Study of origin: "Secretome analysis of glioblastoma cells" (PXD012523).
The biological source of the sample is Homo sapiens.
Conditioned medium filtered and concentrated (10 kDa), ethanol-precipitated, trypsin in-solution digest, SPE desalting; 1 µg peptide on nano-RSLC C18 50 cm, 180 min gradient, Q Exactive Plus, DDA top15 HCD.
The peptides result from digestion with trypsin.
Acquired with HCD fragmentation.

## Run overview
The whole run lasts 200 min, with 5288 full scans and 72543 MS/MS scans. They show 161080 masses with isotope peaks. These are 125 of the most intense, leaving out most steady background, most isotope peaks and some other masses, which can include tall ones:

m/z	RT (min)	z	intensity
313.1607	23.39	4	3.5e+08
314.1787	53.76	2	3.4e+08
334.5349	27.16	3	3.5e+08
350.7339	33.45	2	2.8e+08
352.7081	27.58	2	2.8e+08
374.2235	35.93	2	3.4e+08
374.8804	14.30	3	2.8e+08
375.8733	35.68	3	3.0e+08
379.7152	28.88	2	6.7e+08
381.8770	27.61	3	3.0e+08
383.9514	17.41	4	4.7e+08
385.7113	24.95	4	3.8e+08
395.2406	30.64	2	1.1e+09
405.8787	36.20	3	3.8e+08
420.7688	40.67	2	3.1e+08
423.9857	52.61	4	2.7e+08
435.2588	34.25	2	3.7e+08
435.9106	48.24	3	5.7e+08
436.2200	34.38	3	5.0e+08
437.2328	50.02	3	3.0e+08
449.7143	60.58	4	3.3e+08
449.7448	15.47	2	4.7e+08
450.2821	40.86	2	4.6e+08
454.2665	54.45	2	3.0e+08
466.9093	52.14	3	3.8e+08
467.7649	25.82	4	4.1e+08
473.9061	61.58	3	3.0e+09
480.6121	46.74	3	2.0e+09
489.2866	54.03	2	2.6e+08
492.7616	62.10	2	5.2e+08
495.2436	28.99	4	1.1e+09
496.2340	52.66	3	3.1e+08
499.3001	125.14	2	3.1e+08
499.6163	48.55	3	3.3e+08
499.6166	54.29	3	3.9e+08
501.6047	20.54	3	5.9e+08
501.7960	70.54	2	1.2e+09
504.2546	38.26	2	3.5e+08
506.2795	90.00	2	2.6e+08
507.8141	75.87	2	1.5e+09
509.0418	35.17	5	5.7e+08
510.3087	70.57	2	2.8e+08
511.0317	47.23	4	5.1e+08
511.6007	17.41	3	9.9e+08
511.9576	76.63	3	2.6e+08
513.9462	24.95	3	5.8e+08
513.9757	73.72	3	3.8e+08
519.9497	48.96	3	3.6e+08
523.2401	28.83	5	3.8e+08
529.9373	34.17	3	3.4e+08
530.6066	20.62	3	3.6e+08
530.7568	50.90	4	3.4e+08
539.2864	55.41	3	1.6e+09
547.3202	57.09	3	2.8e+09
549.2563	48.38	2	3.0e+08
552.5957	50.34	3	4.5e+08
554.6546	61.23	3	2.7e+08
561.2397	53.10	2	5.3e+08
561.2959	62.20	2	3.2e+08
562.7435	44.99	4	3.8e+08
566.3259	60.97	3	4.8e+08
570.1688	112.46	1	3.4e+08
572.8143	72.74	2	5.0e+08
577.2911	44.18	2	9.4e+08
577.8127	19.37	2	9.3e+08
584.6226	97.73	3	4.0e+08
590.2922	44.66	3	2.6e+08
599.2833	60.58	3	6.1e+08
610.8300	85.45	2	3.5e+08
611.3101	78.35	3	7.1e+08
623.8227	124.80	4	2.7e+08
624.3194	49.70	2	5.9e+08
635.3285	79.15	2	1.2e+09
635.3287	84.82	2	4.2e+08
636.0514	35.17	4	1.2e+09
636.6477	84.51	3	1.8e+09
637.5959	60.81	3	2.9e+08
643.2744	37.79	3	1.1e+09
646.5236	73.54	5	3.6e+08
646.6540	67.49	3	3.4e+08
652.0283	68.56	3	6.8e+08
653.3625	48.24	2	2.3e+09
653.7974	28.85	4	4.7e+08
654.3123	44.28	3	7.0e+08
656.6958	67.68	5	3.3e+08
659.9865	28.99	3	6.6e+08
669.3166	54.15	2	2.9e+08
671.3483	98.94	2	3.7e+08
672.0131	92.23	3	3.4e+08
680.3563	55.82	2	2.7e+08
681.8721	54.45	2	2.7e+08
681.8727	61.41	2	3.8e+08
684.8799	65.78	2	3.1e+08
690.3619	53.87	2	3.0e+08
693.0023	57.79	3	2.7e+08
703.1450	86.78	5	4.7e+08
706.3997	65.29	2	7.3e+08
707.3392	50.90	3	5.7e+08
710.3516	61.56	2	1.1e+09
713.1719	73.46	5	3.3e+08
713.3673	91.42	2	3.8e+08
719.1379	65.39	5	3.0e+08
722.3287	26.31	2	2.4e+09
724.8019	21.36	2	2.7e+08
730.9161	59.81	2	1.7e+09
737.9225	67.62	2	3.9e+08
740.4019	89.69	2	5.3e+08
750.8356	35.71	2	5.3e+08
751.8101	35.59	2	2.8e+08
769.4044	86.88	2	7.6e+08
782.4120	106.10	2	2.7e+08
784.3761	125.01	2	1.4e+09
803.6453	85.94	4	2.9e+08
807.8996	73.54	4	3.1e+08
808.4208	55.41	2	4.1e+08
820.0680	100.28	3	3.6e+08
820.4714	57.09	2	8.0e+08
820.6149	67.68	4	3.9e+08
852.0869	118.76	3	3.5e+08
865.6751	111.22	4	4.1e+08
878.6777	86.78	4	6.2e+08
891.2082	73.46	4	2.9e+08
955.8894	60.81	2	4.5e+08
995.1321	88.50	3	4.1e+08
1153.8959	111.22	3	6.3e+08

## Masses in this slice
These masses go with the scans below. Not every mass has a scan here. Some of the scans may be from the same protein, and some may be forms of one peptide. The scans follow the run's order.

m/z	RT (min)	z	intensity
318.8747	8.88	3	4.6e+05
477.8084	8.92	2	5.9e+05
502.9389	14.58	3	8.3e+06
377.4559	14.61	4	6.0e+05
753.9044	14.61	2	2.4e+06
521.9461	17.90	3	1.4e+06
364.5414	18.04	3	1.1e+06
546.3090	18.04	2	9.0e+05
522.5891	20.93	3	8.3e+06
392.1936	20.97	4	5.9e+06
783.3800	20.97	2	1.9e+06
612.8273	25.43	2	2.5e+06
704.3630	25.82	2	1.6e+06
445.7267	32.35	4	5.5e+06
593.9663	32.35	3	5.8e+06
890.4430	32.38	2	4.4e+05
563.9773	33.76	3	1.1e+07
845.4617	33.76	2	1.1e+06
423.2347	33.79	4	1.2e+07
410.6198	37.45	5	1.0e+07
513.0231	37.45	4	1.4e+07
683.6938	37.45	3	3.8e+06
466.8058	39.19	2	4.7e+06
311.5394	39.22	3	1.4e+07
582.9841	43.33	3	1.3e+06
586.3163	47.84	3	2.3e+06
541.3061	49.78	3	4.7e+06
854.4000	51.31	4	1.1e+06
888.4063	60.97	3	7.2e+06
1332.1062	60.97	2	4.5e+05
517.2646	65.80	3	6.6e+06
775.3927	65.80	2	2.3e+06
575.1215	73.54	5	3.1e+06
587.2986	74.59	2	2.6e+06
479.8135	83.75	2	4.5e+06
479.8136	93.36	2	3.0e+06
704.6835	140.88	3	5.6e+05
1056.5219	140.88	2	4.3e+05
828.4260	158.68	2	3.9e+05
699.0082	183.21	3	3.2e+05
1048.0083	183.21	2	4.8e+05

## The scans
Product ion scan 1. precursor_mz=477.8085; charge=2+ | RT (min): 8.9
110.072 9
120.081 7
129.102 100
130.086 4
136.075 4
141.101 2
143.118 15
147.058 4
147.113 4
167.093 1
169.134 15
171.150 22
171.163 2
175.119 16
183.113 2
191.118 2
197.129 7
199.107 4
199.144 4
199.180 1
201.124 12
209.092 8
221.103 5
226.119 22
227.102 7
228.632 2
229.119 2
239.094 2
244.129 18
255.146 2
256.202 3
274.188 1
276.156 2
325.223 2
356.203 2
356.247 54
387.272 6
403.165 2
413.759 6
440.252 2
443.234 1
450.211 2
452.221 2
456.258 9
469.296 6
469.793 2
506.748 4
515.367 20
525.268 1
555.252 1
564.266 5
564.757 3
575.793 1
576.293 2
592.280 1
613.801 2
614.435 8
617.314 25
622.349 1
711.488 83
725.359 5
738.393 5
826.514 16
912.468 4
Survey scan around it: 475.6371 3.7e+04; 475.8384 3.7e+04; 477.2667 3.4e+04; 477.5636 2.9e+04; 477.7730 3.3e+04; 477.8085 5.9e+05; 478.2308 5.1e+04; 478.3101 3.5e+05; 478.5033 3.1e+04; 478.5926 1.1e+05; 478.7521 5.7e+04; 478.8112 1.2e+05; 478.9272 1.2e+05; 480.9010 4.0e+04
Candidate sequences:
1. KDPVKIVR (99%)
Marked peaks:
  175.119 y1
  274.188 y2
  387.272 y3
  515.367 y4
  614.435 y5
  711.488 y6
  356.247 y6 2+
  826.514 y7
  413.759 y7 2+
  244.129 b2
  440.252 b4
  226.119 b2-H2O
  227.102 b2-NH3
  469.296 precursor-NH3 2+
  169.134 int(PV-CO)
  197.129 int(PV)
  325.223 int(PVK)

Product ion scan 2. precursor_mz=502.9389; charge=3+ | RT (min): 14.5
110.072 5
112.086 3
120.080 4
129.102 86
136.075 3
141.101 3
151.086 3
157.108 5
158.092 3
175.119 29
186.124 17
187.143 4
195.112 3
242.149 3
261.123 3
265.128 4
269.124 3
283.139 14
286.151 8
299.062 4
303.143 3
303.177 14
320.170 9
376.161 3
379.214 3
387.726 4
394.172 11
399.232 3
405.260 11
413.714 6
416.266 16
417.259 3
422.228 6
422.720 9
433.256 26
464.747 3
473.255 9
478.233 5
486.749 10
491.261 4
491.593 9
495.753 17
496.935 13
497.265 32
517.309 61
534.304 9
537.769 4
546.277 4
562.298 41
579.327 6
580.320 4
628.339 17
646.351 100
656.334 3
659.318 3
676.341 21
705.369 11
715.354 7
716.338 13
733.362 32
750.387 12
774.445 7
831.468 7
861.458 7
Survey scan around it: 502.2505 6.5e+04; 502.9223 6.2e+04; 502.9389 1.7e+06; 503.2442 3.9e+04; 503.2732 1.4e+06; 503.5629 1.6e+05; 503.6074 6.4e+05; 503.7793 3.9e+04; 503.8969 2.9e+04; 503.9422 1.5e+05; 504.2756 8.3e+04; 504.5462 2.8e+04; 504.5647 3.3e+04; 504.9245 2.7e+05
Candidate sequences:
1. RYLENGKETLQR (99%)
Marked peaks:
  175.119 y1
  303.177 y2
  517.309 y4
  646.351 y5
  774.445 y6
  387.726 y6 2+
  831.468 y7
  473.255 y8 2+
  320.170 b2
  433.256 b3
  562.298 b4
  676.341 b5
  733.362 b6
  861.458 b7
  495.753 b8 2+
  546.277 b9 2+
  157.108 y1-H2O
  158.092 y1-NH3
  286.151 y2-NH3
  399.232 y3-NH3
  628.339 y5-H2O
  379.214 y6-NH3 2+
  464.747 y8-NH3 2+
  303.143 b2-NH3
  659.318 b5-NH3
  715.354 b6-H2O
  716.338 b6-NH3
  422.228 b7-H2O 2+
  422.720 b7-NH3 2+
  486.749 b8-H2O 2+
  537.769 b9-NH3 2+
  405.260 a3
  534.304 a4
  705.369 a6
  496.935 precursor-H2O 3+
  497.265 precursor-NH3 3+
  186.124 int(GK)
  242.149 int(LQ)
  112.086 imm R-NH3
  136.075 imm Y

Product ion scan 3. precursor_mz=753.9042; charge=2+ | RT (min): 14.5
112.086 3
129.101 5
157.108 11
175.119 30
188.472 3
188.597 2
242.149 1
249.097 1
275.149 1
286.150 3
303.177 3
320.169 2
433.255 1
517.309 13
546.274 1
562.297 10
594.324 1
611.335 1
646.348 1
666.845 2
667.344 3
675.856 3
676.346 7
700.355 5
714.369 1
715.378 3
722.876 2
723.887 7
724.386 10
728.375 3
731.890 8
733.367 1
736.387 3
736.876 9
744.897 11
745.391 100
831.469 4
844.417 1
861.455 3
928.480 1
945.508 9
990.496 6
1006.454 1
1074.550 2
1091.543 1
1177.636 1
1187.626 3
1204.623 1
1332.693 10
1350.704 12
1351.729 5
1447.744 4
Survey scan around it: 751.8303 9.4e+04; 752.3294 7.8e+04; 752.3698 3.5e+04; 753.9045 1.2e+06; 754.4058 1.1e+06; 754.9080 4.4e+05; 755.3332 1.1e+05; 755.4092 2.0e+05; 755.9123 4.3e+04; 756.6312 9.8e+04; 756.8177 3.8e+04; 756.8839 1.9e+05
Same neutral mass as scan 2, at another charge and at about the same time. Shared peaks include that scan's b6, b7, b9 2+, y1, y2, y4, y5 and y7.
Candidate sequences:
1. RYLENGKETLQR (99%)
Marked peaks:
  175.119 y1
  303.177 y2
  517.309 y4
  646.348 y5
  831.469 y7
  945.508 y8
  1074.550 y9
  1187.626 y10
  594.324 y10 2+
  1350.704 y11
  675.856 y11 2+
  320.169 b2
  433.255 b3
  562.297 b4
  676.346 b5
  733.367 b6
  861.455 b7
  990.496 b8
  1091.543 b9
  546.274 b9 2+
  1204.623 b10
  1332.693 b11
  666.845 b11 2+
  157.108 y1-H2O
  286.150 y2-NH3
  928.480 y8-NH3
  667.344 y11-NH3 2+
  844.417 b7-NH3
  744.897 precursor-H2O 2+
  745.391 precursor-NH3 2+
  242.149 int(LQ)
  112.086 imm R-NH3

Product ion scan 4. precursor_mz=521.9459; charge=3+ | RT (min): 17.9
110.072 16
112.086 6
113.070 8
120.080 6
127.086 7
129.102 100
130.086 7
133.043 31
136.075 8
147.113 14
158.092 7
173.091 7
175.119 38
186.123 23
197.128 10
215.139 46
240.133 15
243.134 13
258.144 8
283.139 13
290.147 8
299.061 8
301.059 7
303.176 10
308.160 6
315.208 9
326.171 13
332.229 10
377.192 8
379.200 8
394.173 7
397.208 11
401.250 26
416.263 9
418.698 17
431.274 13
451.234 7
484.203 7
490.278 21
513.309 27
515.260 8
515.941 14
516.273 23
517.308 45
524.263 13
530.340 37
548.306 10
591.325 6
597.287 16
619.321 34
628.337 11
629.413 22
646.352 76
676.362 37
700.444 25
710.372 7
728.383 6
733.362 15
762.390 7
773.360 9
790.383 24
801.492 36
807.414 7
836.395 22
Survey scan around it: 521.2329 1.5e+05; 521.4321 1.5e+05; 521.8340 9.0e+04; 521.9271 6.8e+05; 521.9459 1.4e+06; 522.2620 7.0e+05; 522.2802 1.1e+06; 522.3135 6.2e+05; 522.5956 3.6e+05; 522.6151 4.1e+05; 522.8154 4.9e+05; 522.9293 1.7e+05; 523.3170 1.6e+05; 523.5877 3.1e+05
Relative to scan 2, the neutral mass is about 57.02 Da heavier. The peaks in common include that scan's y1, y2, y4 and y5. Moved by the same mass: that scan's b2 to 377.192, b3 to 490.278, b4 to 619.321, b5 to 733.362, b6 to 790.383.
Candidate sequences:
1. [+57.0215]-RYLENGKETLQR (65%)
Marked peaks:
  175.119 y1
  303.176 y2
  416.263 y3
  517.308 y4
  646.352 y5
  377.192 b2
  490.278 b3
  619.321 b4
  733.362 b5
  790.383 b6
  524.263 b8 2+
  158.092 y1-NH3
  628.337 y5-H2O
  773.360 b6-NH3
  451.234 b7-NH3 2+
  515.260 b8-H2O 2+
  591.325 a4
  762.390 a6
  515.941 precursor-H2O 3+
  516.273 precursor-NH3 3+
  112.086 imm R-NH3
  136.075 imm Y

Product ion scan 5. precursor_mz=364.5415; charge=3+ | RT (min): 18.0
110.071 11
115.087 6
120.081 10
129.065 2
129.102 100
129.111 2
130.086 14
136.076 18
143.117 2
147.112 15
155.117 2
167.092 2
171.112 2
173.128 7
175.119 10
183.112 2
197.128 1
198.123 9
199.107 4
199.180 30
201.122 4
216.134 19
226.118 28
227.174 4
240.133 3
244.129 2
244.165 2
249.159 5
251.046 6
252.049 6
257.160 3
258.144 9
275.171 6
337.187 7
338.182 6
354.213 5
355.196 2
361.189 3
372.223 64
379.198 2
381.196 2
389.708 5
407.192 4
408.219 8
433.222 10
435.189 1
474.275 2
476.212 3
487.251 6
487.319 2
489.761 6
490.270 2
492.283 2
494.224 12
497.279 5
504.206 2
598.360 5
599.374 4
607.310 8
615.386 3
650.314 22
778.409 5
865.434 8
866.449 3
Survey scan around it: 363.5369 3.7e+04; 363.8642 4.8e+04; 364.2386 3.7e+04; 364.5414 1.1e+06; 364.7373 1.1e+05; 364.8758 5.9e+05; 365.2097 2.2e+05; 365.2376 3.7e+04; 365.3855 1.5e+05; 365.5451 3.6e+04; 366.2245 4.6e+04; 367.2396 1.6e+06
Candidate sequences:
1. LLSKYDPQK (99%)
Marked peaks:
  147.112 y1
  275.171 y2
  372.223 y3
  487.251 y4
  244.129 y4 2+
  650.314 y5
  778.409 y6
  389.708 y6 2+
  865.434 y7
  433.222 y7 2+
  489.761 y8 2+
  227.174 b2
  129.102 y1-H2O
  130.086 y1-NH3
  257.160 y2-H2O
  258.144 y2-NH3
  354.213 y3-H2O
  355.196 y3-NH3
  381.196 y6-NH3 2+
  199.180 a2
  173.128 int(LS-CO)
  183.112 int(LS-H2O)
  198.123 int(PQ-CO)
  201.122 int(LS)
  216.134 int(SK)
  226.118 int(PQ)
  361.189 int(SKY-H2O)
  379.198 int(SKY)
  407.192 int(KYD)
  492.283 int(LSKY)
  494.224 int(SKYD)
  504.206 int(YDPQ)
  136.076 imm Y

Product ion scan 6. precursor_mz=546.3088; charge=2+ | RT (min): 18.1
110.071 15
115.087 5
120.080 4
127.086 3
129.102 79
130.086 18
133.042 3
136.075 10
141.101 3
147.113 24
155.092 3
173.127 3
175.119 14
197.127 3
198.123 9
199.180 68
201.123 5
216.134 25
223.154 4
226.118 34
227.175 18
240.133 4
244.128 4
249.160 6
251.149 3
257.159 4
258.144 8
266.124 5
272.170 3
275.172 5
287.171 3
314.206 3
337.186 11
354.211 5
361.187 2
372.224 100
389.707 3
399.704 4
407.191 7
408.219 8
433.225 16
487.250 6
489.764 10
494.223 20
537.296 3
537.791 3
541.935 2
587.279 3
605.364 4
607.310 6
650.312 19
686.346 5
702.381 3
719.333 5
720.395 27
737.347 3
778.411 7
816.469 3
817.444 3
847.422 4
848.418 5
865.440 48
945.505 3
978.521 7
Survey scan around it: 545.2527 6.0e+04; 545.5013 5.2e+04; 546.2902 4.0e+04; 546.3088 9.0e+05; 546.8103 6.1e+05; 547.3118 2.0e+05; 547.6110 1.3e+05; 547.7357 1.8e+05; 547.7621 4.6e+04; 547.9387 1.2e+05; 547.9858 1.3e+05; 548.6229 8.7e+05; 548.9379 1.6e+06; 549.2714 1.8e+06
Same neutral mass as scan 5, at another charge and at about the same time. Recurring here: scan 5's y4, y4 2+, y5, y6, y6 2+, y7, y7 2+ and y8 2+.
Candidate sequences:
1. LLSKYDPQK (99%)
Marked peaks:
  147.113 y1
  275.172 y2
  372.224 y3
  487.250 y4
  244.128 y4 2+
  650.312 y5
  778.411 y6
  389.707 y6 2+
  865.440 y7
  433.225 y7 2+
  978.521 y8
  489.764 y8 2+
  227.175 b2
  314.206 b3
  605.364 b5
  720.395 b6
  817.444 b7
  945.505 b8
  129.102 y1-H2O
  130.086 y1-NH3
  257.159 y2-H2O
  258.144 y2-NH3
  354.211 y3-H2O
  847.422 y7-H2O
  848.418 y7-NH3
  702.381 b6-H2O
  199.180 a2
  537.296 precursor-H2O 2+
  537.791 precursor-NH3 2+
  173.127 int(LS-CO)
  198.123 int(PQ-CO)
  201.123 int(LS)
  216.134 int(SK)
  226.118 int(PQ)
  407.191 int(KYD)
  494.223 int(SKYD)
  136.075 imm Y

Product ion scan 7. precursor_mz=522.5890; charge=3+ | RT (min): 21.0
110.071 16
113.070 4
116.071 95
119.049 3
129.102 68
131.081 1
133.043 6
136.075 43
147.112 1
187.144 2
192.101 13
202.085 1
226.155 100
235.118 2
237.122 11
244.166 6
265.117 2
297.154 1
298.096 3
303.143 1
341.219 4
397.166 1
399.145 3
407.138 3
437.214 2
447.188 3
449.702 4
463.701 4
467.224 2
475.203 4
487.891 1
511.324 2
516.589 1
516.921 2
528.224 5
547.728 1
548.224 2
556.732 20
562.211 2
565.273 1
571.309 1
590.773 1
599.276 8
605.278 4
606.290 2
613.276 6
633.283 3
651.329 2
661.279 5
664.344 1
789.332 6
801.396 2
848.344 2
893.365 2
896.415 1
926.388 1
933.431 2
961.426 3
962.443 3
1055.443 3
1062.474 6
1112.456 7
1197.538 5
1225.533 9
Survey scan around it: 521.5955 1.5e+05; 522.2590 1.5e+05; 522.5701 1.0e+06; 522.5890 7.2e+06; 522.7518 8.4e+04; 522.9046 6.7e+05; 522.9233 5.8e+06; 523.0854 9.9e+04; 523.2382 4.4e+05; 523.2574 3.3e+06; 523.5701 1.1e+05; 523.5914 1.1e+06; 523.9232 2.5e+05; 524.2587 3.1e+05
Candidate sequences:
1. YTC[+57.0215]HVQHEGLPKP (99%)
Marked peaks:
  116.071 y1
  244.166 y2
  341.219 y3
  511.324 y5
  571.309 y10 2+
  651.329 y11 2+
  265.117 b2
  562.211 b4
  661.279 b5
  789.332 b6
  926.388 b7
  463.701 b7 2+
  1055.443 b8
  528.224 b8 2+
  1112.456 b9
  556.732 b9 2+
  1225.533 b10
  613.276 b10 2+
  226.155 y2-H2O
  407.138 b3-H2O
  547.728 b9-H2O 2+
  548.224 b9-NH3 2+
  237.122 a2
  633.283 a5
  516.589 precursor-H2O 3+
  516.921 precursor-NH3 3+
  298.096 int(C[+57.0215]H)
  397.166 int(C[+57.0215]HV)
  399.145 int(TC[+57.0215]H)
  437.214 int(HEGL)
  110.071 imm H
  133.043 imm C(cam)
  136.075 imm Y

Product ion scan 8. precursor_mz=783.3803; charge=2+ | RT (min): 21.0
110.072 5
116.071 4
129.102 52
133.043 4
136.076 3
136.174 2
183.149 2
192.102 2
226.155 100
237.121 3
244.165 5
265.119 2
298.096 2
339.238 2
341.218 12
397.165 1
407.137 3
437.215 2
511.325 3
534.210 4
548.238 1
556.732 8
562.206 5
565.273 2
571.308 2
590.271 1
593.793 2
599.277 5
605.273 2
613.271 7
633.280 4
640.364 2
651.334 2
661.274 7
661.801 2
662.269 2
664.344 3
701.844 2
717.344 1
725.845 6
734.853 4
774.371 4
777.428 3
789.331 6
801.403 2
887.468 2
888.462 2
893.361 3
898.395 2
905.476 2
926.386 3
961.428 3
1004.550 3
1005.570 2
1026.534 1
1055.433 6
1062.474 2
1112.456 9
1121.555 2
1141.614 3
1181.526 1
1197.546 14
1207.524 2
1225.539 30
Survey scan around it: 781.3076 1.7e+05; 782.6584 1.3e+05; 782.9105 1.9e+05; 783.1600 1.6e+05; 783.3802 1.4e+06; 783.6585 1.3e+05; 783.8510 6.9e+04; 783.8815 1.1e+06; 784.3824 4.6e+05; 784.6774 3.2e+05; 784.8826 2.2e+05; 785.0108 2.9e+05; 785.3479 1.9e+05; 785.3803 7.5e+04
Same neutral mass as scan 7, in a different charge state and at about the same time. Recurring here: that scan's b9 2+, b10, b10 2+, y1, y2, y3, y5 and y10 2+.
Candidate sequences:
1. YTC[+57.0215]HVQHEGLPKP (99%)
Marked peaks:
  116.071 y1
  244.165 y2
  341.218 y3
  511.325 y5
  640.364 y6
  777.428 y7
  905.476 y8
  1004.550 y9
  1141.614 y10
  571.308 y10 2+
  701.844 y12 2+
  265.119 b2
  562.206 b4
  661.274 b5
  789.331 b6
  926.386 b7
  1055.433 b8
  1112.456 b9
  556.732 b9 2+
  1225.539 b10
  613.271 b10 2+
  661.801 b11 2+
  725.845 b12 2+
  226.155 y2-H2O
  887.468 y8-H2O
  888.462 y8-NH3
  407.137 b3-H2O
  1207.524 b10-H2O
  717.344 b12-NH3 2+
  237.121 a2
  534.210 a4
  633.280 a5
  898.395 a7
  1197.546 a10
  774.371 precursor-H2O 2+
  298.096 int(C[+57.0215]H)
  339.238 int(LPK)
  397.165 int(C[+57.0215]HV)
  437.215 int(HEGL)
  110.072 imm H
  133.043 imm C(cam)
  136.076 imm Y

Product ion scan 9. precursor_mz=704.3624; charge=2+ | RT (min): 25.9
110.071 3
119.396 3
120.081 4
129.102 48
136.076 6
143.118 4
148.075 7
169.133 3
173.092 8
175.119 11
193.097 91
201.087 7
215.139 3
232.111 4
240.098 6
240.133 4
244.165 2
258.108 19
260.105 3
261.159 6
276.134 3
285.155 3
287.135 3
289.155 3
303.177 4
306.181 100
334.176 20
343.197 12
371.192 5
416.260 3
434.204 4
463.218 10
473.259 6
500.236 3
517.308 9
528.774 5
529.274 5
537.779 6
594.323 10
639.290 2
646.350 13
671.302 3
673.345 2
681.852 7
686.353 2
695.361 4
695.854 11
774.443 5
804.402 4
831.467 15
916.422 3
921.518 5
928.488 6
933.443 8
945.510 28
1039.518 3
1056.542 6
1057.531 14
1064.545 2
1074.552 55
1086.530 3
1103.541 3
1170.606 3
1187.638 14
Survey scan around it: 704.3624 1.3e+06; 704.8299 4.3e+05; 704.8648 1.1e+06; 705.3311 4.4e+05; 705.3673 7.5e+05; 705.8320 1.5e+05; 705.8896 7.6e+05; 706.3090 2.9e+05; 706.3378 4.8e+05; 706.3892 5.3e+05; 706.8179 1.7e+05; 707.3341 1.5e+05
Compared with scan 3, this peptide measures about 99.08 Da lighter. Shared peaks include scan 3's y2, y4, y5, y7, y8, y9, y10 and y10 2+. Moved by the same mass: that scan's b3 to 334.176 (b2 here), b4 to 463.218 (b3 here).
Candidate sequences:
1. [+57.0215]-YLENGKETLQR (60%)
Marked peaks:
  175.119 y1
  303.177 y2
  416.260 y3
  517.308 y4
  646.350 y5
  774.443 y6
  831.467 y7
  945.510 y8
  473.259 y8 2+
  1074.552 y9
  537.779 y9 2+
  1187.638 y10
  594.323 y10 2+
  334.176 b2
  463.218 b3
  928.488 y8-NH3
  1056.542 y9-H2O
  1057.531 y9-NH3
  528.774 y9-H2O 2+
  1170.606 y10-NH3
  193.097 a1
  306.181 a2
  695.361 precursor-H2O 2+
  695.854 precursor-NH3 2+
  215.139 int(TL)
  343.197 int(TLQ)
  136.076 imm Y
  529.274 y9-H2O 2+ M+1

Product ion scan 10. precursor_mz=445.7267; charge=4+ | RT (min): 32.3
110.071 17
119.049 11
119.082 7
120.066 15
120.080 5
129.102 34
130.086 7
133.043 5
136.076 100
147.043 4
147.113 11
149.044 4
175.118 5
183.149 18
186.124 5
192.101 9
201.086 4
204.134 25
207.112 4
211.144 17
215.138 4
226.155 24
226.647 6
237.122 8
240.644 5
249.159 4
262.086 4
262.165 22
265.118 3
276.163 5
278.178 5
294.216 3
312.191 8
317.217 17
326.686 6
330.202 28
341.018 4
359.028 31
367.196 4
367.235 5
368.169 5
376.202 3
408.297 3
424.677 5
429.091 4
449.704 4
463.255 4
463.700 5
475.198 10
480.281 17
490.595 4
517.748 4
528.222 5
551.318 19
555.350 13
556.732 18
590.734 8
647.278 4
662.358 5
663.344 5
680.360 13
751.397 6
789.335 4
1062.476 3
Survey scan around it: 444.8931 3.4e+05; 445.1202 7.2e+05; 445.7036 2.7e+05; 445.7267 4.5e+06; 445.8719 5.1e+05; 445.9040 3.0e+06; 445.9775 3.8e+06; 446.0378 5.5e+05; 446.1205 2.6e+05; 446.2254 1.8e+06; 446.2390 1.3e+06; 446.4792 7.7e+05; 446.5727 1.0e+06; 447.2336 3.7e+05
Relative to scan 8, this peptide measures about 214.13 Da heavier. Recurring here: scan 8's b2, b6 and b9 2+. Moved by the same mass: scan 8's y1 to 330.202 (y3 here), y3 to 555.350 (y5 here).
Candidate sequences:
1. YTC[+57.0215]HVQHEGLPKPLT (99%)
Marked peaks:
  120.066 y1
  330.202 y3
  555.350 y5
  278.178 y5 2+
  265.118 b2
  789.335 b6
  463.700 b7 2+
  528.222 b8 2+
  556.732 b9 2+
  215.138 y2-H2O
  312.191 y3-H2O
  237.122 a2
  110.071 imm H
  133.043 imm C(cam)
  136.076 imm Y

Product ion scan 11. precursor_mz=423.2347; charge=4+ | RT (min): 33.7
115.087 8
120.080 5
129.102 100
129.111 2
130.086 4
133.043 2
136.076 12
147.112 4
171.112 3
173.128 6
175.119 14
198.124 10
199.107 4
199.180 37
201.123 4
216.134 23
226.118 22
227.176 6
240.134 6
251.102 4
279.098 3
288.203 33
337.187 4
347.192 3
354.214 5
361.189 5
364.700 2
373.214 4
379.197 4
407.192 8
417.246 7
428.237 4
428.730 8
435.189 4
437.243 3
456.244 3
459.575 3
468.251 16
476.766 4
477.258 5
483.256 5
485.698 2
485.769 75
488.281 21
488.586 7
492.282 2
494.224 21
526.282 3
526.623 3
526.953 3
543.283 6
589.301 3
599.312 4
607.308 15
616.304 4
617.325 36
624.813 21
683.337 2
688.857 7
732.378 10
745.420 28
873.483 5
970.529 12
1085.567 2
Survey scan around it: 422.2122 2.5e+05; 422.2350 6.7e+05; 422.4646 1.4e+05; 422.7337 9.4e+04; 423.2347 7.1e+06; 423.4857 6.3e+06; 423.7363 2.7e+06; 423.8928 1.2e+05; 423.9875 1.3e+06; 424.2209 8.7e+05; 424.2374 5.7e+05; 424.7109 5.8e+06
Against scan 6, this peptide measures about 598.31 Da heavier. Recurring here: that scan's b2. Moved by the same mass, divided by the ion's charge: scan 6's y1 to 745.420 (y6 here), y2 to 873.483 (y7 here), y3 to 970.529 (y8 here), y4 to 1085.567 (y9 here), y4 2+ to 543.283 (y9 2+ here).
Candidate sequences:
1. LLSKYDPQKEAELR (99%)
Marked peaks:
  175.119 y1
  288.203 y2
  417.246 y3
  488.281 y4
  617.325 y5
  745.420 y6
  373.214 y6 2+
  873.483 y7
  437.243 y7 2+
  970.529 y8
  485.769 y8 2+
  1085.567 y9
  543.283 y9 2+
  624.813 y10 2+
  688.857 y11 2+
  459.575 y11 3+
  732.378 y12 2+
  488.586 y12 3+
  526.282 y13 3+
  227.176 b2
  599.312 y5-H2O
  364.700 y6-NH3 2+
  428.237 y7-H2O 2+
  428.730 y7-NH3 2+
  476.766 y8-H2O 2+
  477.258 y8-NH3 2+
  616.304 y10-NH3 2+
  199.180 a2
  173.128 int(LS-CO)
  198.124 int(PQ-CO)
  201.123 int(LS)
  216.134 int(SK)
  226.118 int(PQ)
  251.102 int(YD-CO)
  279.098 int(YD)
  354.214 int(PQK)
  361.189 int(SKY-H2O)
  379.197 int(SKY)
  407.192 int(KYD)
  483.256 int(PQKE)
  492.282 int(LSKY)
  494.224 int(SKYD)
  683.337 int(PQKEAE)
  136.076 imm Y

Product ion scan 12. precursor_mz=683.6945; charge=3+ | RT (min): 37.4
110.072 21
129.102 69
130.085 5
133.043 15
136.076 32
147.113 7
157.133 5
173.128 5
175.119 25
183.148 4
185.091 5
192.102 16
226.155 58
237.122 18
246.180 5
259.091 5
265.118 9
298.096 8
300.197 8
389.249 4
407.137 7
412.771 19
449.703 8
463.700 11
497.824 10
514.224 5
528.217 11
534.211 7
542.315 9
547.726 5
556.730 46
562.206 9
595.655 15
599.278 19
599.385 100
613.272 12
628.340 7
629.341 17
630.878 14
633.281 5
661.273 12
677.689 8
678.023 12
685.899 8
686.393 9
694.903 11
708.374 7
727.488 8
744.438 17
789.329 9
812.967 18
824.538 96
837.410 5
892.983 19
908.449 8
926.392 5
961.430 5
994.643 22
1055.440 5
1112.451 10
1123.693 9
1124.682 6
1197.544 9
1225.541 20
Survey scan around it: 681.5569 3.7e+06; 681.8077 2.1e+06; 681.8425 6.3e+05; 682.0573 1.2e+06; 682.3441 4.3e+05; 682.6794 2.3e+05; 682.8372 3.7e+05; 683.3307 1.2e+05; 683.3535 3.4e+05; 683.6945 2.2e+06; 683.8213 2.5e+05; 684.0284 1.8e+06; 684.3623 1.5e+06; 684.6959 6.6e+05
Compared with scan 10, the neutral mass is about 269.18 Da heavier. Recurring here: scan 10's b2, b6, b7 2+, b8 2+ and b9 2+. Shifted by that mass, divided by the ion's charge: that scan's y1 to 389.249 (y3 here), y3 to 599.385 (y5 here), y5 to 824.538 (y7 here), y5 2+ to 412.771 (y7 2+ here).
Candidate sequences:
1. YTC[+57.0215]HVQHEGLPKPLTLR (99%)
Marked peaks:
  175.119 y1
  389.249 y3
  599.385 y5
  300.197 y5 2+
  727.488 y6
  824.538 y7
  412.771 y7 2+
  994.643 y9
  497.824 y9 2+
  1123.693 y10
  630.878 y11 2+
  694.903 y12 2+
  744.438 y13 2+
  812.967 y14 2+
  542.315 y14 3+
  892.983 y15 2+
  595.655 y15 3+
  629.341 y16 3+
  265.118 b2
  562.206 b4
  661.273 b5
  789.329 b6
  926.392 b7
  463.700 b7 2+
  1055.440 b8
  528.217 b8 2+
  1112.451 b9
  556.730 b9 2+
  1225.541 b10
  613.272 b10 2+
  685.899 y12-H2O 2+
  686.393 y12-NH3 2+
  407.137 b3-H2O
  547.726 b9-H2O 2+
  237.122 a2
  534.211 a4
  633.281 a5
  1197.544 a10
  677.689 precursor-H2O 3+
  678.023 precursor-NH3 3+
  226.155 int(PK)
  298.096 int(C[+57.0215]H)
  110.072 imm H
  133.043 imm C(cam)
  136.076 imm Y

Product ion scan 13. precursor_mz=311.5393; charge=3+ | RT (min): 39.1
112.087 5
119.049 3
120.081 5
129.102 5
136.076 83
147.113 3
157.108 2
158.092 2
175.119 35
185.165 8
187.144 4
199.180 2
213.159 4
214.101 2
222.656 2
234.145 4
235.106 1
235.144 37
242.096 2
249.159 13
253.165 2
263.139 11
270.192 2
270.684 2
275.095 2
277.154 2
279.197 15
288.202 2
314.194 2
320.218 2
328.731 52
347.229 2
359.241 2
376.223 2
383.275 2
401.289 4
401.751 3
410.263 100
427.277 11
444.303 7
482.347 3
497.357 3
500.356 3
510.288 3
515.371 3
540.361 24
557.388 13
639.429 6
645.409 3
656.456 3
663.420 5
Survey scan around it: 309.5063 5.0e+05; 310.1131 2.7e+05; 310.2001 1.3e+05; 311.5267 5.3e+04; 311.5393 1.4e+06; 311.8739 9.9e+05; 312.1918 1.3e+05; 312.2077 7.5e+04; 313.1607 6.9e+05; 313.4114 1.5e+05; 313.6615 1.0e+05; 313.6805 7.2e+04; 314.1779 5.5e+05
Candidate sequences:
1. IYVLLRR (99%)
Marked peaks:
  175.119 y1
  444.303 y3
  222.656 y3 2+
  557.388 y4
  279.197 y4 2+
  656.456 y5
  328.731 y5 2+
  410.263 y6 2+
  277.154 b2
  376.223 b3
  157.108 y1-H2O
  158.092 y1-NH3
  314.194 y2-NH3
  427.277 y3-NH3
  540.361 y4-NH3
  270.684 y4-NH3 2+
  639.429 y5-NH3
  320.218 y5-NH3 2+
  401.751 y6-NH3 2+
  249.159 a2
  185.165 int(VL-CO)
  213.159 int(VL)
  235.144 int(YV-CO)
  263.139 int(YV)
  270.192 int(LR)
  383.275 int(LLR)
  482.347 int(VLLR)
  112.087 imm R-NH3
  136.076 imm Y

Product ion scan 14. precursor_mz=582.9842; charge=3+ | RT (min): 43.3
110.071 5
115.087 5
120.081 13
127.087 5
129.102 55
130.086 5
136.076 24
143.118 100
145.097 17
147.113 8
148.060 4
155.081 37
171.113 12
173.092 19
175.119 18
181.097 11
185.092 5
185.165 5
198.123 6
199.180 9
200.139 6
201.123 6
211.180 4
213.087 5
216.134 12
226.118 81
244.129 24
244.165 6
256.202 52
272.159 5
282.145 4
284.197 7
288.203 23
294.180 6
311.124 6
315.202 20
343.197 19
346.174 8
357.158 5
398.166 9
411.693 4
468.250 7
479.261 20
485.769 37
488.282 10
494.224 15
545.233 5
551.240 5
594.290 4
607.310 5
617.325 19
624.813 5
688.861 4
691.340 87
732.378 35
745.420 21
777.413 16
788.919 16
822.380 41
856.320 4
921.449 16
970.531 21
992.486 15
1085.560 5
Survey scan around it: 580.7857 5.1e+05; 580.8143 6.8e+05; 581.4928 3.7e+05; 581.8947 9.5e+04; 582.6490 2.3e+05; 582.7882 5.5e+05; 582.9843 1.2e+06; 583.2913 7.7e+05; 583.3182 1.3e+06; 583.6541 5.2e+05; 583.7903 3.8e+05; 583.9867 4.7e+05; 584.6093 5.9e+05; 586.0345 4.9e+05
Compared with scan 11, this peptide measures about 57.02 Da heavier. Recurring here: scan 11's y5, y6, y8, y8 2+, y9, y10 2+, y11 2+ and y12 2+. Moved by the same mass: that scan's b2 to 284.197.
Candidate sequences:
1. [+57.0215]-LLSKYDPQKEAELR (80%)
Marked peaks:
  175.119 y1
  288.203 y2
  488.282 y4
  617.325 y5
  745.420 y6
  970.531 y8
  485.769 y8 2+
  1085.560 y9
  624.813 y10 2+
  688.861 y11 2+
  732.378 y12 2+
  788.919 y13 2+
  171.113 b1
  284.197 b2
  777.413 b6
  143.118 a1
  256.202 a2
  494.224 int(SKYD)
  136.076 imm Y

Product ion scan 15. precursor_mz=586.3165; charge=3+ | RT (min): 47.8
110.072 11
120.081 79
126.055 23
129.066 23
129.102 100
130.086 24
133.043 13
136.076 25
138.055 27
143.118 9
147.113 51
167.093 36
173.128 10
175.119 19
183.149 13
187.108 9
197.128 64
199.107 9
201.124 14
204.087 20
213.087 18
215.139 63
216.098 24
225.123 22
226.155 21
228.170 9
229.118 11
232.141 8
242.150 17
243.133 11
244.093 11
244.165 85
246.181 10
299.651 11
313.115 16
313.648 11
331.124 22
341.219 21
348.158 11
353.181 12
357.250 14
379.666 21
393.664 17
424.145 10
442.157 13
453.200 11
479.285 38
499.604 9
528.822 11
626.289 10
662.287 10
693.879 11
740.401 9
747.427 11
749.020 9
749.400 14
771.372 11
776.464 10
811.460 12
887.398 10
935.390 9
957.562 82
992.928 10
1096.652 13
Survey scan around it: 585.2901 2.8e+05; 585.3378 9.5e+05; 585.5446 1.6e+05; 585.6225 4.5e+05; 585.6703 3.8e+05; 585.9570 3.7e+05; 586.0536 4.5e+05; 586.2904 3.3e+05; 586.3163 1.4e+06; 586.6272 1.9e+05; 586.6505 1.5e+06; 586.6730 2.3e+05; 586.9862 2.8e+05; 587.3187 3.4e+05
Candidate sequences:
1. EIQDSQVPLEKETLK (90%)
Marked peaks:
  147.113 y1
  747.427 y6
  957.562 y8
  479.285 y8 2+
  528.822 y9 2+
  693.879 y12 2+
  243.133 b2
  129.102 y1-H2O
  130.086 y1-NH3
  749.400 y13-NH3 2+
  225.123 b2-H2O
  353.181 b3-H2O
  215.139 a2
  313.115 int(QDS-H2O)
  331.124 int(QDS)

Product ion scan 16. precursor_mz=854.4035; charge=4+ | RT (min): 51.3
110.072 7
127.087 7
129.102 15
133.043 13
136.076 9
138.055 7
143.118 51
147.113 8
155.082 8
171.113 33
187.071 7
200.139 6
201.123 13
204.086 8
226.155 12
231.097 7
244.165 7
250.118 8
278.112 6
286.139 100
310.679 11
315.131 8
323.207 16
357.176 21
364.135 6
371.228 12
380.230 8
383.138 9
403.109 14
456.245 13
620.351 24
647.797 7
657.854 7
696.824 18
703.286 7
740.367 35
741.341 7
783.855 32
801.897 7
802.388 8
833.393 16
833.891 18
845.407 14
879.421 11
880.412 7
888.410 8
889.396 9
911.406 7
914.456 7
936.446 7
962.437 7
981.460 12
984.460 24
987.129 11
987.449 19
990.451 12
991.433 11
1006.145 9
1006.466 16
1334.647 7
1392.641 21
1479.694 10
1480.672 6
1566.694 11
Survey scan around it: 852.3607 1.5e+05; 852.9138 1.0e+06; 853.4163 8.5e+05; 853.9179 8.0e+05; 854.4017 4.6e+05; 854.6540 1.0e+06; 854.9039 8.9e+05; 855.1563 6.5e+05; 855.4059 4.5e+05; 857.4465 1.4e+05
Candidate sequences: unidentified

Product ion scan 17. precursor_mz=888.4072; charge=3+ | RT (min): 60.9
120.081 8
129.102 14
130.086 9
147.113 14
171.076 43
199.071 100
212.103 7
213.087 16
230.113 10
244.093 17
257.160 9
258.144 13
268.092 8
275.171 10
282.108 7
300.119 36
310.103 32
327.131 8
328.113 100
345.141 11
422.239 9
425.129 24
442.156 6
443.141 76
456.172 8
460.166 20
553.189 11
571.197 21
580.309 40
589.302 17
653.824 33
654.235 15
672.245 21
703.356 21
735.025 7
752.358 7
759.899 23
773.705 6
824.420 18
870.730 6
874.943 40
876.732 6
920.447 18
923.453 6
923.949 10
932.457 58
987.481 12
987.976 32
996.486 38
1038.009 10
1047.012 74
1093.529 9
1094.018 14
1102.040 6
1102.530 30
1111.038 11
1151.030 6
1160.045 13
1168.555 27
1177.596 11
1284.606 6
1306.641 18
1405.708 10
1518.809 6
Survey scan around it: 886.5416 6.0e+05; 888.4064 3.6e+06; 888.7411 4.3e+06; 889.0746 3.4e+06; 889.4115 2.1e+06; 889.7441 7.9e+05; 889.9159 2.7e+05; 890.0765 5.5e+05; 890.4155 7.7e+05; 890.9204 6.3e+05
Candidate sequences:
1. [+26.0157]-DGEDQTQDTELVETRPAGDGTFQK (85%)
Marked peaks:
  147.113 y1
  275.171 y2
  422.239 y3
  580.309 y5
  752.358 y7
  920.447 y9
  1177.596 y11
  589.302 y11 2+
  1306.641 y12
  653.824 y12 2+
  1405.708 y13
  703.356 y13 2+
  759.899 y14 2+
  824.420 y15 2+
  874.943 y16 2+
  932.457 y17 2+
  996.486 y18 2+
  1047.012 y19 2+
  1111.038 y20 2+
  1168.555 y21 2+
  199.071 b2
  328.113 b3
  443.141 b4
  571.197 b5
  672.245 b6
  129.102 y1-H2O
  130.086 y1-NH3
  257.160 y2-H2O
  258.144 y2-NH3
  923.453 y17-H2O 2+
  923.949 y17-NH3 2+
  987.481 y18-H2O 2+
  987.976 y18-NH3 2+
  1038.009 y19-H2O 2+
  1102.040 y20-H2O 2+
  1102.530 y20-NH3 2+
  1160.045 y21-NH3 2+
  310.103 b3-H2O
  425.129 b4-H2O
  553.189 b5-H2O
  654.235 b6-H2O
  171.076 a2
  300.119 a3
  212.103 int(QT-H2O)
  230.113 int(QT)
  244.093 int(DQ)
  327.131 int(DQT-H2O)
  345.141 int(DQT)
  120.081 imm F

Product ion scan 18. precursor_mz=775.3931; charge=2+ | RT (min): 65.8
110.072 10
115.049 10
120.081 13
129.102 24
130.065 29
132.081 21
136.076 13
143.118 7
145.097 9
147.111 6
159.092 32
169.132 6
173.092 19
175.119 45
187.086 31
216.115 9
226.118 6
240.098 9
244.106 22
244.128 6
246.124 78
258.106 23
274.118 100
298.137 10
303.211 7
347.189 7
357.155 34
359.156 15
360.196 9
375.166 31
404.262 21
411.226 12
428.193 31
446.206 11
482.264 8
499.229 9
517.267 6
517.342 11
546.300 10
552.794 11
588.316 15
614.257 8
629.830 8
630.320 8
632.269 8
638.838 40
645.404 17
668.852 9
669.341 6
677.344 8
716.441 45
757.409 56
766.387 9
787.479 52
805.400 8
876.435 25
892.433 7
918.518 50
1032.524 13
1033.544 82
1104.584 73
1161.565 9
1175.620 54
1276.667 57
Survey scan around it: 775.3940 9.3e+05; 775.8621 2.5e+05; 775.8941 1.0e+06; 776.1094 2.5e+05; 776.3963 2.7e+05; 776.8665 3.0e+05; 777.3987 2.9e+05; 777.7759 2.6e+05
Candidate sequences:
1. SWTAADMAAQITKR (99%)
Marked peaks:
  175.119 y1
  303.211 y2
  404.262 y3
  517.342 y4
  645.404 y5
  716.441 y6
  787.479 y7
  918.518 y8
  1033.544 y9
  1104.584 y10
  552.794 y10 2+
  1175.620 y11
  588.316 y11 2+
  1276.667 y12
  638.838 y12 2+
  274.118 b2
  375.166 b3
  446.206 b4
  632.269 b6
  629.830 y12-H2O 2+
  630.320 y12-NH3 2+
  357.155 b3-H2O
  428.193 b4-H2O
  499.229 b5-H2O
  614.257 b6-H2O
  246.124 a2
  766.387 precursor-H2O 2+
  145.097 int(TA-CO)
  173.092 int(TA)
  226.118 int(TAA-H2O)
  244.128 int(TAA)
  258.106 int(AAD)
  359.156 int(TAAD)
  159.092 imm W

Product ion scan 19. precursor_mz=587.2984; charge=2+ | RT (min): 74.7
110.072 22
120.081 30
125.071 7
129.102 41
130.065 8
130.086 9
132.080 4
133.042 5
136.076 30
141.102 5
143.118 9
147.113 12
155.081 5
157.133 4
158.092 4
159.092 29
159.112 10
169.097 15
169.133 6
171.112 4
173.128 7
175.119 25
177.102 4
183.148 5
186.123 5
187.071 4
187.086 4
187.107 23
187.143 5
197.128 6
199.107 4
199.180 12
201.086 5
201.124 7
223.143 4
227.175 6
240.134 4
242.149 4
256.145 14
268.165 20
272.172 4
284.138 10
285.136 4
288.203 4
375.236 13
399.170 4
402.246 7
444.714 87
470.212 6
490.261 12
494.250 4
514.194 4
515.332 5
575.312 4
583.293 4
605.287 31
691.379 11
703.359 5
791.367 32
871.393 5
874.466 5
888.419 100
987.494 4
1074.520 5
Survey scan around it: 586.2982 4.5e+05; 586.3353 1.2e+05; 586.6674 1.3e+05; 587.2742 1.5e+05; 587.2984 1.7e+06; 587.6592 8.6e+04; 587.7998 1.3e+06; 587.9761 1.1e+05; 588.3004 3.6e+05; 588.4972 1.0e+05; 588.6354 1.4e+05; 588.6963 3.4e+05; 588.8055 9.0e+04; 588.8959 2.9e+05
Candidate sequences:
1. VSVPWDDSLR (99%)
Marked peaks:
  175.119 y1
  288.203 y2
  375.236 y3
  490.261 y4
  605.287 y5
  791.367 y6
  888.419 y7
  444.714 y7 2+
  987.494 y8
  494.250 y8 2+
  1074.520 y9
  187.107 b2
  158.092 y1-NH3
  871.393 y7-NH3
  169.097 b2-H2O
  268.165 b3-H2O
  159.112 a2
  169.133 int(VP-CO)
  173.128 int(SL-CO)
  197.128 int(VP)
  201.124 int(SL)
  256.145 int(PW-CO)
  284.138 int(PW)
  514.194 int(PWDD)
  159.092 imm W

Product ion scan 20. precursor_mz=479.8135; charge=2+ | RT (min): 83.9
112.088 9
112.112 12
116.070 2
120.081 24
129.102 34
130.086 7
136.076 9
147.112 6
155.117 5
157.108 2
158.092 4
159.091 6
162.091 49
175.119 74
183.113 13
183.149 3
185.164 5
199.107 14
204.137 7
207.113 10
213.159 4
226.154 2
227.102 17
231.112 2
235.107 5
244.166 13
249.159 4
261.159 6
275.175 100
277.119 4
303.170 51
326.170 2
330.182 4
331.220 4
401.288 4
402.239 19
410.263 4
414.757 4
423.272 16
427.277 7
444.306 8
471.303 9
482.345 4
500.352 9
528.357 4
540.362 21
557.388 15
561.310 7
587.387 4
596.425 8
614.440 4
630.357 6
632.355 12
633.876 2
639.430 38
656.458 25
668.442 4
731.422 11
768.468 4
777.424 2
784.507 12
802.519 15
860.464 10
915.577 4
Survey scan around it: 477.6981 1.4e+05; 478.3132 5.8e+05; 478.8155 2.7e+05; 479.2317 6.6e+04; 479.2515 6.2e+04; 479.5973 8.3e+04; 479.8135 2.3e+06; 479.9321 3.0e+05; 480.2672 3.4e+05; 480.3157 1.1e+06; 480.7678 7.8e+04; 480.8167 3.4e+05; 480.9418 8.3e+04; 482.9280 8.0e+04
Compared with scan 13, the neutral mass is about 26.02 Da heavier. Recurring here: that scan's y1, y3, y4, y5 and y6 2+. Shifted by that mass: scan 13's b2 to 303.170, b3 to 402.239.
Candidate sequences:
1. [+26.0157]-IYVLLRR (80%)
Marked peaks:
  175.119 y1
  331.220 y2
  444.306 y3
  557.388 y4
  656.458 y5
  410.263 y6 2+
  303.170 b2
  402.239 b3
  784.507 b6
  157.108 y1-H2O
  158.092 y1-NH3
  427.277 y3-NH3
  540.362 y4-NH3
  639.430 y5-NH3
  112.112 a1
  275.175 a2
  471.303 precursor-NH3 2+
  185.164 int(VL-CO)
  213.159 int(VL)
  482.345 int(VLLR)
  112.088 imm R-NH3
  136.076 imm Y

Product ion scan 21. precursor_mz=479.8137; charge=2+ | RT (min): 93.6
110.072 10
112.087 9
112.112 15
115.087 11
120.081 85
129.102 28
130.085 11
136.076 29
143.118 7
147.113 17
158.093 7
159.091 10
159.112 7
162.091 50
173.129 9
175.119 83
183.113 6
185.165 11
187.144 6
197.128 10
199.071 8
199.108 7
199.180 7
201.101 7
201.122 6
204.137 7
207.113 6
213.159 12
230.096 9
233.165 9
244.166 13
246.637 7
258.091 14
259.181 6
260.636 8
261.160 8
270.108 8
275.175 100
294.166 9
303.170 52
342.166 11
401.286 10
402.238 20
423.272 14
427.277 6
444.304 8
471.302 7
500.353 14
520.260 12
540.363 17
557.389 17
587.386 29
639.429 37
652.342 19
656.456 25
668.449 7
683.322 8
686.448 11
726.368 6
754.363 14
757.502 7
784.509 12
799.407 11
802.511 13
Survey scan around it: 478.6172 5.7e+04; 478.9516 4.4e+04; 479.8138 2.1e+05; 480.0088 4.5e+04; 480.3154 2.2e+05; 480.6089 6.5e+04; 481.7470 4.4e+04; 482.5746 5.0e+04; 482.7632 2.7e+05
Against scan 13, this peptide measures about 26.02 Da heavier. The peaks in common include scan 13's y1, y3, y4 and y5. Moved by the same mass: that scan's b2 to 303.170, b3 to 402.238.
Candidate sequences:
1. [+26.0157]-IYVLLRR (50%)
Marked peaks:
  175.119 y1
  444.304 y3
  557.389 y4
  656.456 y5
  303.170 b2
  402.238 b3
  784.509 b6
  158.093 y1-NH3
  427.277 y3-NH3
  540.363 y4-NH3
  639.429 y5-NH3
  112.112 a1
  275.175 a2
  471.302 precursor-NH3 2+
  185.165 int(VL-CO)
  213.159 int(VL)
  112.087 imm R-NH3
  136.076 imm Y

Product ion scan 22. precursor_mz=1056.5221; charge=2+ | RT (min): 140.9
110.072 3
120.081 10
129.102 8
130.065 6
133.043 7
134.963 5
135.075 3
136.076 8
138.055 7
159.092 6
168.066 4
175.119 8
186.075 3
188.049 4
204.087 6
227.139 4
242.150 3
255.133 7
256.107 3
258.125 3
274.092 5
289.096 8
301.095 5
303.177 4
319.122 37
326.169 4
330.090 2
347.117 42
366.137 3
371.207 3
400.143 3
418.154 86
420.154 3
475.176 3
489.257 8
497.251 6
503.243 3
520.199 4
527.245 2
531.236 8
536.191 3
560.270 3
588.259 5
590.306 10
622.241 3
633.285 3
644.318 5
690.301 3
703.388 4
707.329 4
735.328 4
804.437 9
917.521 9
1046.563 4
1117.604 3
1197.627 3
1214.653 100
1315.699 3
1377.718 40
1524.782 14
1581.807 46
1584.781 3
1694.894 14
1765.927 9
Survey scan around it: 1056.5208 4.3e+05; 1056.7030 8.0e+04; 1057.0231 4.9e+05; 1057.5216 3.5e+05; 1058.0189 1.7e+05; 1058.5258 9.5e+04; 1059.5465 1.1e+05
Candidate sequences:
1. C[+57.0215]WALGFYPAEITLTWQR (99%)
Marked peaks:
  175.119 y1
  303.177 y2
  489.257 y3
  590.306 y4
  703.388 y5
  804.437 y6
  917.521 y7
  1046.563 y8
  1117.604 y9
  1214.653 y10
  1377.718 y11
  1524.782 y12
  1581.807 y13
  1694.894 y14
  1765.927 y15
  347.117 b2
  418.154 b3
  531.236 b4
  588.259 b5
  735.328 b6
  1197.627 y10-NH3
  400.143 b3-H2O
  133.043 a1
  319.122 a2
  503.243 a4
  707.329 a6
  242.150 int(ALG)
  258.125 int(WA)
  371.207 int(WAL)
  120.081 imm F
  136.076 imm Y
  159.092 imm W

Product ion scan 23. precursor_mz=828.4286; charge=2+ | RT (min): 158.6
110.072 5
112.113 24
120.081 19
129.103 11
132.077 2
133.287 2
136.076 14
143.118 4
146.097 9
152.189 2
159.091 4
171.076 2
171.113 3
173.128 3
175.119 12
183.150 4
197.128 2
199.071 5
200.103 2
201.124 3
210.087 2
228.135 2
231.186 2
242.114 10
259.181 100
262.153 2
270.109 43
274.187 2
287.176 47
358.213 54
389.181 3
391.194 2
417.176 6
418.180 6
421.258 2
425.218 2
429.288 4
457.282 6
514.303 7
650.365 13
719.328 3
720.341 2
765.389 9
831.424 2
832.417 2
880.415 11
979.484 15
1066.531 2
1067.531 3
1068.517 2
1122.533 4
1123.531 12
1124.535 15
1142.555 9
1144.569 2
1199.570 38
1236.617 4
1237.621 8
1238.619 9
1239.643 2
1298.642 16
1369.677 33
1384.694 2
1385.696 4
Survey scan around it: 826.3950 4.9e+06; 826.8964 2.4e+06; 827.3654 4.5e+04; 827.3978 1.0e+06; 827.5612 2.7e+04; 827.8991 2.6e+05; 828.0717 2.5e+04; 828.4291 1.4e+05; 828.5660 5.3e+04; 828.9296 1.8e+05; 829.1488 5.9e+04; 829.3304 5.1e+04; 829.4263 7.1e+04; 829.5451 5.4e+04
Candidate sequences:
1. [+26.0157]-FIAVGYVDDTQFVR (85%)
Marked peaks:
  175.119 y1
  274.187 y2
  421.258 y3
  650.365 y5
  765.389 y6
  880.415 y7
  979.484 y8
  1142.555 y9
  1199.570 y10
  1298.642 y11
  1369.677 y12
  287.176 b2
  358.213 b3
  457.282 b4
  514.303 b5
  1124.535 y9-H2O
  146.097 a1
  259.181 a2
  429.288 a4
  143.118 int(AV-CO)
  171.113 int(AV)
  228.135 int(AVG)
  120.081 imm F
  136.076 imm Y

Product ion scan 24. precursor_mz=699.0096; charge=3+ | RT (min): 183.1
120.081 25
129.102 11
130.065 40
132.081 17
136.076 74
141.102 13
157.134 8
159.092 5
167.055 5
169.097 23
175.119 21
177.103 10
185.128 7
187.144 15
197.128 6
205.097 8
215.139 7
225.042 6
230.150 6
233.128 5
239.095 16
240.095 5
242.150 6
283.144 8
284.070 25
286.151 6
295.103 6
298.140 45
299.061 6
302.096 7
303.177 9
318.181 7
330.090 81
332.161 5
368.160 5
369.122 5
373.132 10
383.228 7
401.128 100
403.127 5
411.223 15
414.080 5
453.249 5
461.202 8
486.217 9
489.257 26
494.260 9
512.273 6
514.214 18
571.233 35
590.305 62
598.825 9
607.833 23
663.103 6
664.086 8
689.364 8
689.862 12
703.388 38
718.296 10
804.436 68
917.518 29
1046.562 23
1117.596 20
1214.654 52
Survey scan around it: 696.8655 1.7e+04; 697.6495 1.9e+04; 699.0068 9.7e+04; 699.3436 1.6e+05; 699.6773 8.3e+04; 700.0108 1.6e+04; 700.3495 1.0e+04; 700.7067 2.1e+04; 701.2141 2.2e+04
Relative to scan 22, this peptide measures about 17.02 Da lighter. Shared peaks include that scan's y3, y4, y5, y6, y7, y8, y9 and y10. Moved by the same mass: that scan's b2 to 330.090, b3 to 401.128, b4 to 514.214, b5 to 571.233, b6 to 718.296.
Candidate sequences:
1. C[+39.9949]WALGFYPAEITLTWQR (75%)
Marked peaks:
  175.119 y1
  303.177 y2
  489.257 y3
  590.305 y4
  703.388 y5
  804.436 y6
  917.518 y7
  1046.562 y8
  1117.596 y9
  1214.654 y10
  607.833 y10 2+
  689.364 y11 2+
  330.090 b2
  401.128 b3
  514.214 b4
  571.233 b5
  718.296 b6
  286.151 y2-NH3
  598.825 y10-H2O 2+
  302.096 a2
  373.132 a3
  486.217 a4
  141.102 int(PA-CO)
  157.134 int(AL-CO)
  169.097 int(PA)
  177.103 int(GF-CO)
  185.128 int(AL)
  187.144 int(IT-CO)
  197.128 int(IT-H2O)
  205.097 int(GF)
  215.139 int(IT)
  242.150 int(ALG)
  298.140 int(PAE)
  318.181 int(LGF)
  332.161 int(YPA)
  368.160 int(GFY)
  411.223 int(PAEI)
  461.202 int(YPAE)
  512.273 int(PAEIT)
  120.081 imm F
  136.076 imm Y
  159.092 imm W
  689.862 y11 2+ M+1

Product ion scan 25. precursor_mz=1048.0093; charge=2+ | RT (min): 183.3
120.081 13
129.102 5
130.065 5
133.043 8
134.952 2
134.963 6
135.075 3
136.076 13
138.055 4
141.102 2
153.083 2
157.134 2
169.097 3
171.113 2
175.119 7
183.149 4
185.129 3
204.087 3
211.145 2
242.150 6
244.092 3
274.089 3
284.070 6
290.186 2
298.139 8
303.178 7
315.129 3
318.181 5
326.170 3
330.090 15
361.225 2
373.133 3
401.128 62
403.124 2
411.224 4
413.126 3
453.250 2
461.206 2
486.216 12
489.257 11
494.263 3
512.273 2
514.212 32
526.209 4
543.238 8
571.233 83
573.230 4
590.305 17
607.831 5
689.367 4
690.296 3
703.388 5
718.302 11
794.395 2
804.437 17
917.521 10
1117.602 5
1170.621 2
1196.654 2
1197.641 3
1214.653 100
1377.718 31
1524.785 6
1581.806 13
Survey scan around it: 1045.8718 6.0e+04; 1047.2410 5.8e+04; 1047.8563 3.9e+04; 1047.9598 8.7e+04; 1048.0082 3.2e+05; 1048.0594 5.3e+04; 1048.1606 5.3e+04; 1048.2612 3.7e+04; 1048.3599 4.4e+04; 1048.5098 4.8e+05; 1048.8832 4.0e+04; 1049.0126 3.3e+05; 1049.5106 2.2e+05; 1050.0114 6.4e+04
Relative to scan 22, this peptide measures about 17.03 Da lighter. The peaks in common include scan 22's y5, y6, y7, y9, y10, y11, y12 and y13. Moved by the same mass: that scan's b2 to 330.090, b3 to 401.128, b4 to 514.212, b5 to 571.233, b6 to 718.302.
Candidate sequences:
1. C[+39.9949]WALGFYPAEITLTWQR (75%)
Marked peaks:
  175.119 y1
  303.178 y2
  489.257 y3
  590.305 y4
  703.388 y5
  804.437 y6
  917.521 y7
  1117.602 y9
  1214.653 y10
  607.831 y10 2+
  1377.718 y11
  689.367 y11 2+
  1524.785 y12
  1581.806 y13
  330.090 b2
  401.128 b3
  514.212 b4
  571.233 b5
  718.302 b6
  373.133 a3
  486.216 a4
  543.238 a5
  141.102 int(PA-CO)
  157.134 int(AL-CO)
  169.097 int(PA)
  171.113 int(LG)
  185.129 int(AL)
  242.150 int(ALG)
  298.139 int(PAE)
  318.181 int(LGF)
  411.224 int(PAEI)
  461.206 int(YPAE)
  512.273 int(PAEIT)
  120.081 imm F
  136.076 imm Y

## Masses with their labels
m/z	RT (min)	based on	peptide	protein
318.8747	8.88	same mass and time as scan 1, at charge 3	KDPVKIVR	MCTS1 (or a close relative)
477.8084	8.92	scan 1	KDPVKIVR	MCTS1 (or a close relative)
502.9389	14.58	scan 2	RYLENGKETLQR	HLA-A (or a close relative)
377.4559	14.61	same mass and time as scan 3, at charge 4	RYLENGKETLQR	HLA-A (or a close relative)
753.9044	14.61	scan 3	RYLENGKETLQR	HLA-A (or a close relative)
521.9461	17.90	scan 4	[+57.0215]-RYLENGKETLQR (uncertain)	HLA-A (or a close relative), if the peptide is right
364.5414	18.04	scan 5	LLSKYDPQK	CNN2
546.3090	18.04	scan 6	LLSKYDPQK	CNN2
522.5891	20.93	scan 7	YTC[+57.0215]HVQHEGLPKP	HLA-A (or a close relative)
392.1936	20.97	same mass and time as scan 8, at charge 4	YTC[+57.0215]HVQHEGLPKP	HLA-A (or a close relative)
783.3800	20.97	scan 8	YTC[+57.0215]HVQHEGLPKP	HLA-A (or a close relative)
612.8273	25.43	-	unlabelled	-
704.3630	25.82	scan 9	[+57.0215]-YLENGKETLQR (uncertain)	HLA-A (or a close relative), if the peptide is right
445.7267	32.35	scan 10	YTC[+57.0215]HVQHEGLPKPLT	HLA-A (or a close relative)
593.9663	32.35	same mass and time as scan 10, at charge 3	YTC[+57.0215]HVQHEGLPKPLT	HLA-A (or a close relative)
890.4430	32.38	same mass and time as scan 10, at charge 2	YTC[+57.0215]HVQHEGLPKPLT	HLA-A (or a close relative)
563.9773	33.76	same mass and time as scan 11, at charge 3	LLSKYDPQKEAELR	CNN2
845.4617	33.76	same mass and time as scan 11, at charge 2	LLSKYDPQKEAELR	CNN2
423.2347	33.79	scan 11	LLSKYDPQKEAELR	CNN2
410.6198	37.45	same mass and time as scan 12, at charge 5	YTC[+57.0215]HVQHEGLPKPLTLR	HLA-A (or a close relative)
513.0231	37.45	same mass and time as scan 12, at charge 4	YTC[+57.0215]HVQHEGLPKPLTLR	HLA-A (or a close relative)
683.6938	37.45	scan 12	YTC[+57.0215]HVQHEGLPKPLTLR	HLA-A (or a close relative)
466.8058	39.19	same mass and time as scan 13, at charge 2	IYVLLRR	ERH
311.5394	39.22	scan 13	IYVLLRR	ERH
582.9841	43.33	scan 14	[+57.0215]-LLSKYDPQKEAELR (uncertain)	CNN2, if the peptide is right
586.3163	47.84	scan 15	EIQDSQVPLEKETLK	NES
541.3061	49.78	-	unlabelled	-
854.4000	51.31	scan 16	unlabelled	-
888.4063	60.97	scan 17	[+26.0157]-DGEDQTQDTELVETRPAGDGTFQK	HLA-A (or a close relative)
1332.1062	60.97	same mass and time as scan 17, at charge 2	[+26.0157]-DGEDQTQDTELVETRPAGDGTFQK	HLA-A (or a close relative)
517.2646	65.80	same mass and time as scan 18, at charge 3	SWTAADMAAQITKR	HLA-A (or a close relative)
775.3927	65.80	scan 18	SWTAADMAAQITKR	HLA-A (or a close relative)
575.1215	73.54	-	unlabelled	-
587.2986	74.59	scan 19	VSVPWDDSLR	NES
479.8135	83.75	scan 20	[+26.0157]-IYVLLRR (uncertain)	ERH, if the peptide is right
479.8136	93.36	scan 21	[+26.0157]-IYVLLRR (uncertain)	ERH, if the peptide is right
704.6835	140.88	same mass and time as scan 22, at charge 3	C[+57.0215]WALGFYPAEITLTWQR	HLA-A (or a close relative)
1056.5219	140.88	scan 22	C[+57.0215]WALGFYPAEITLTWQR	HLA-A (or a close relative)
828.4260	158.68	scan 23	[+26.0157]-FIAVGYVDDTQFVR	HLA-A
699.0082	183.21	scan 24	C[+39.9949]WALGFYPAEITLTWQR (uncertain)	HLA-A (or a close relative), if the peptide is right
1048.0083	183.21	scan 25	C[+39.9949]WALGFYPAEITLTWQR (uncertain)	HLA-A (or a close relative), if the peptide is right

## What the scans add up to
- Scans 2, 3, 7, 8, 10, 12, 17, 18, 22 and 23: 8 peptides of HLA class I histocompatibility antigen, A alpha chain (HLA-A, P04439). These scans cover residues 46-59, 156-169, 194-205, 227-267 and 281-297 of its 365 residues. 7 of the peptides could also come from a close relative. Scans 4, 9, 24 and 25 may belong here too.
- Scans 5, 6 and 11: 2 peptides of Calponin-2 (CNN2, Q99439). These scans cover residues 22-35 of its 309 residues. Scan 14 may belong here too.
- Scans 15 and 19: 2 peptides of Nestin (NES, P48681). These scans cover residues 533-547 and 1465-1474 of its 1621 residues.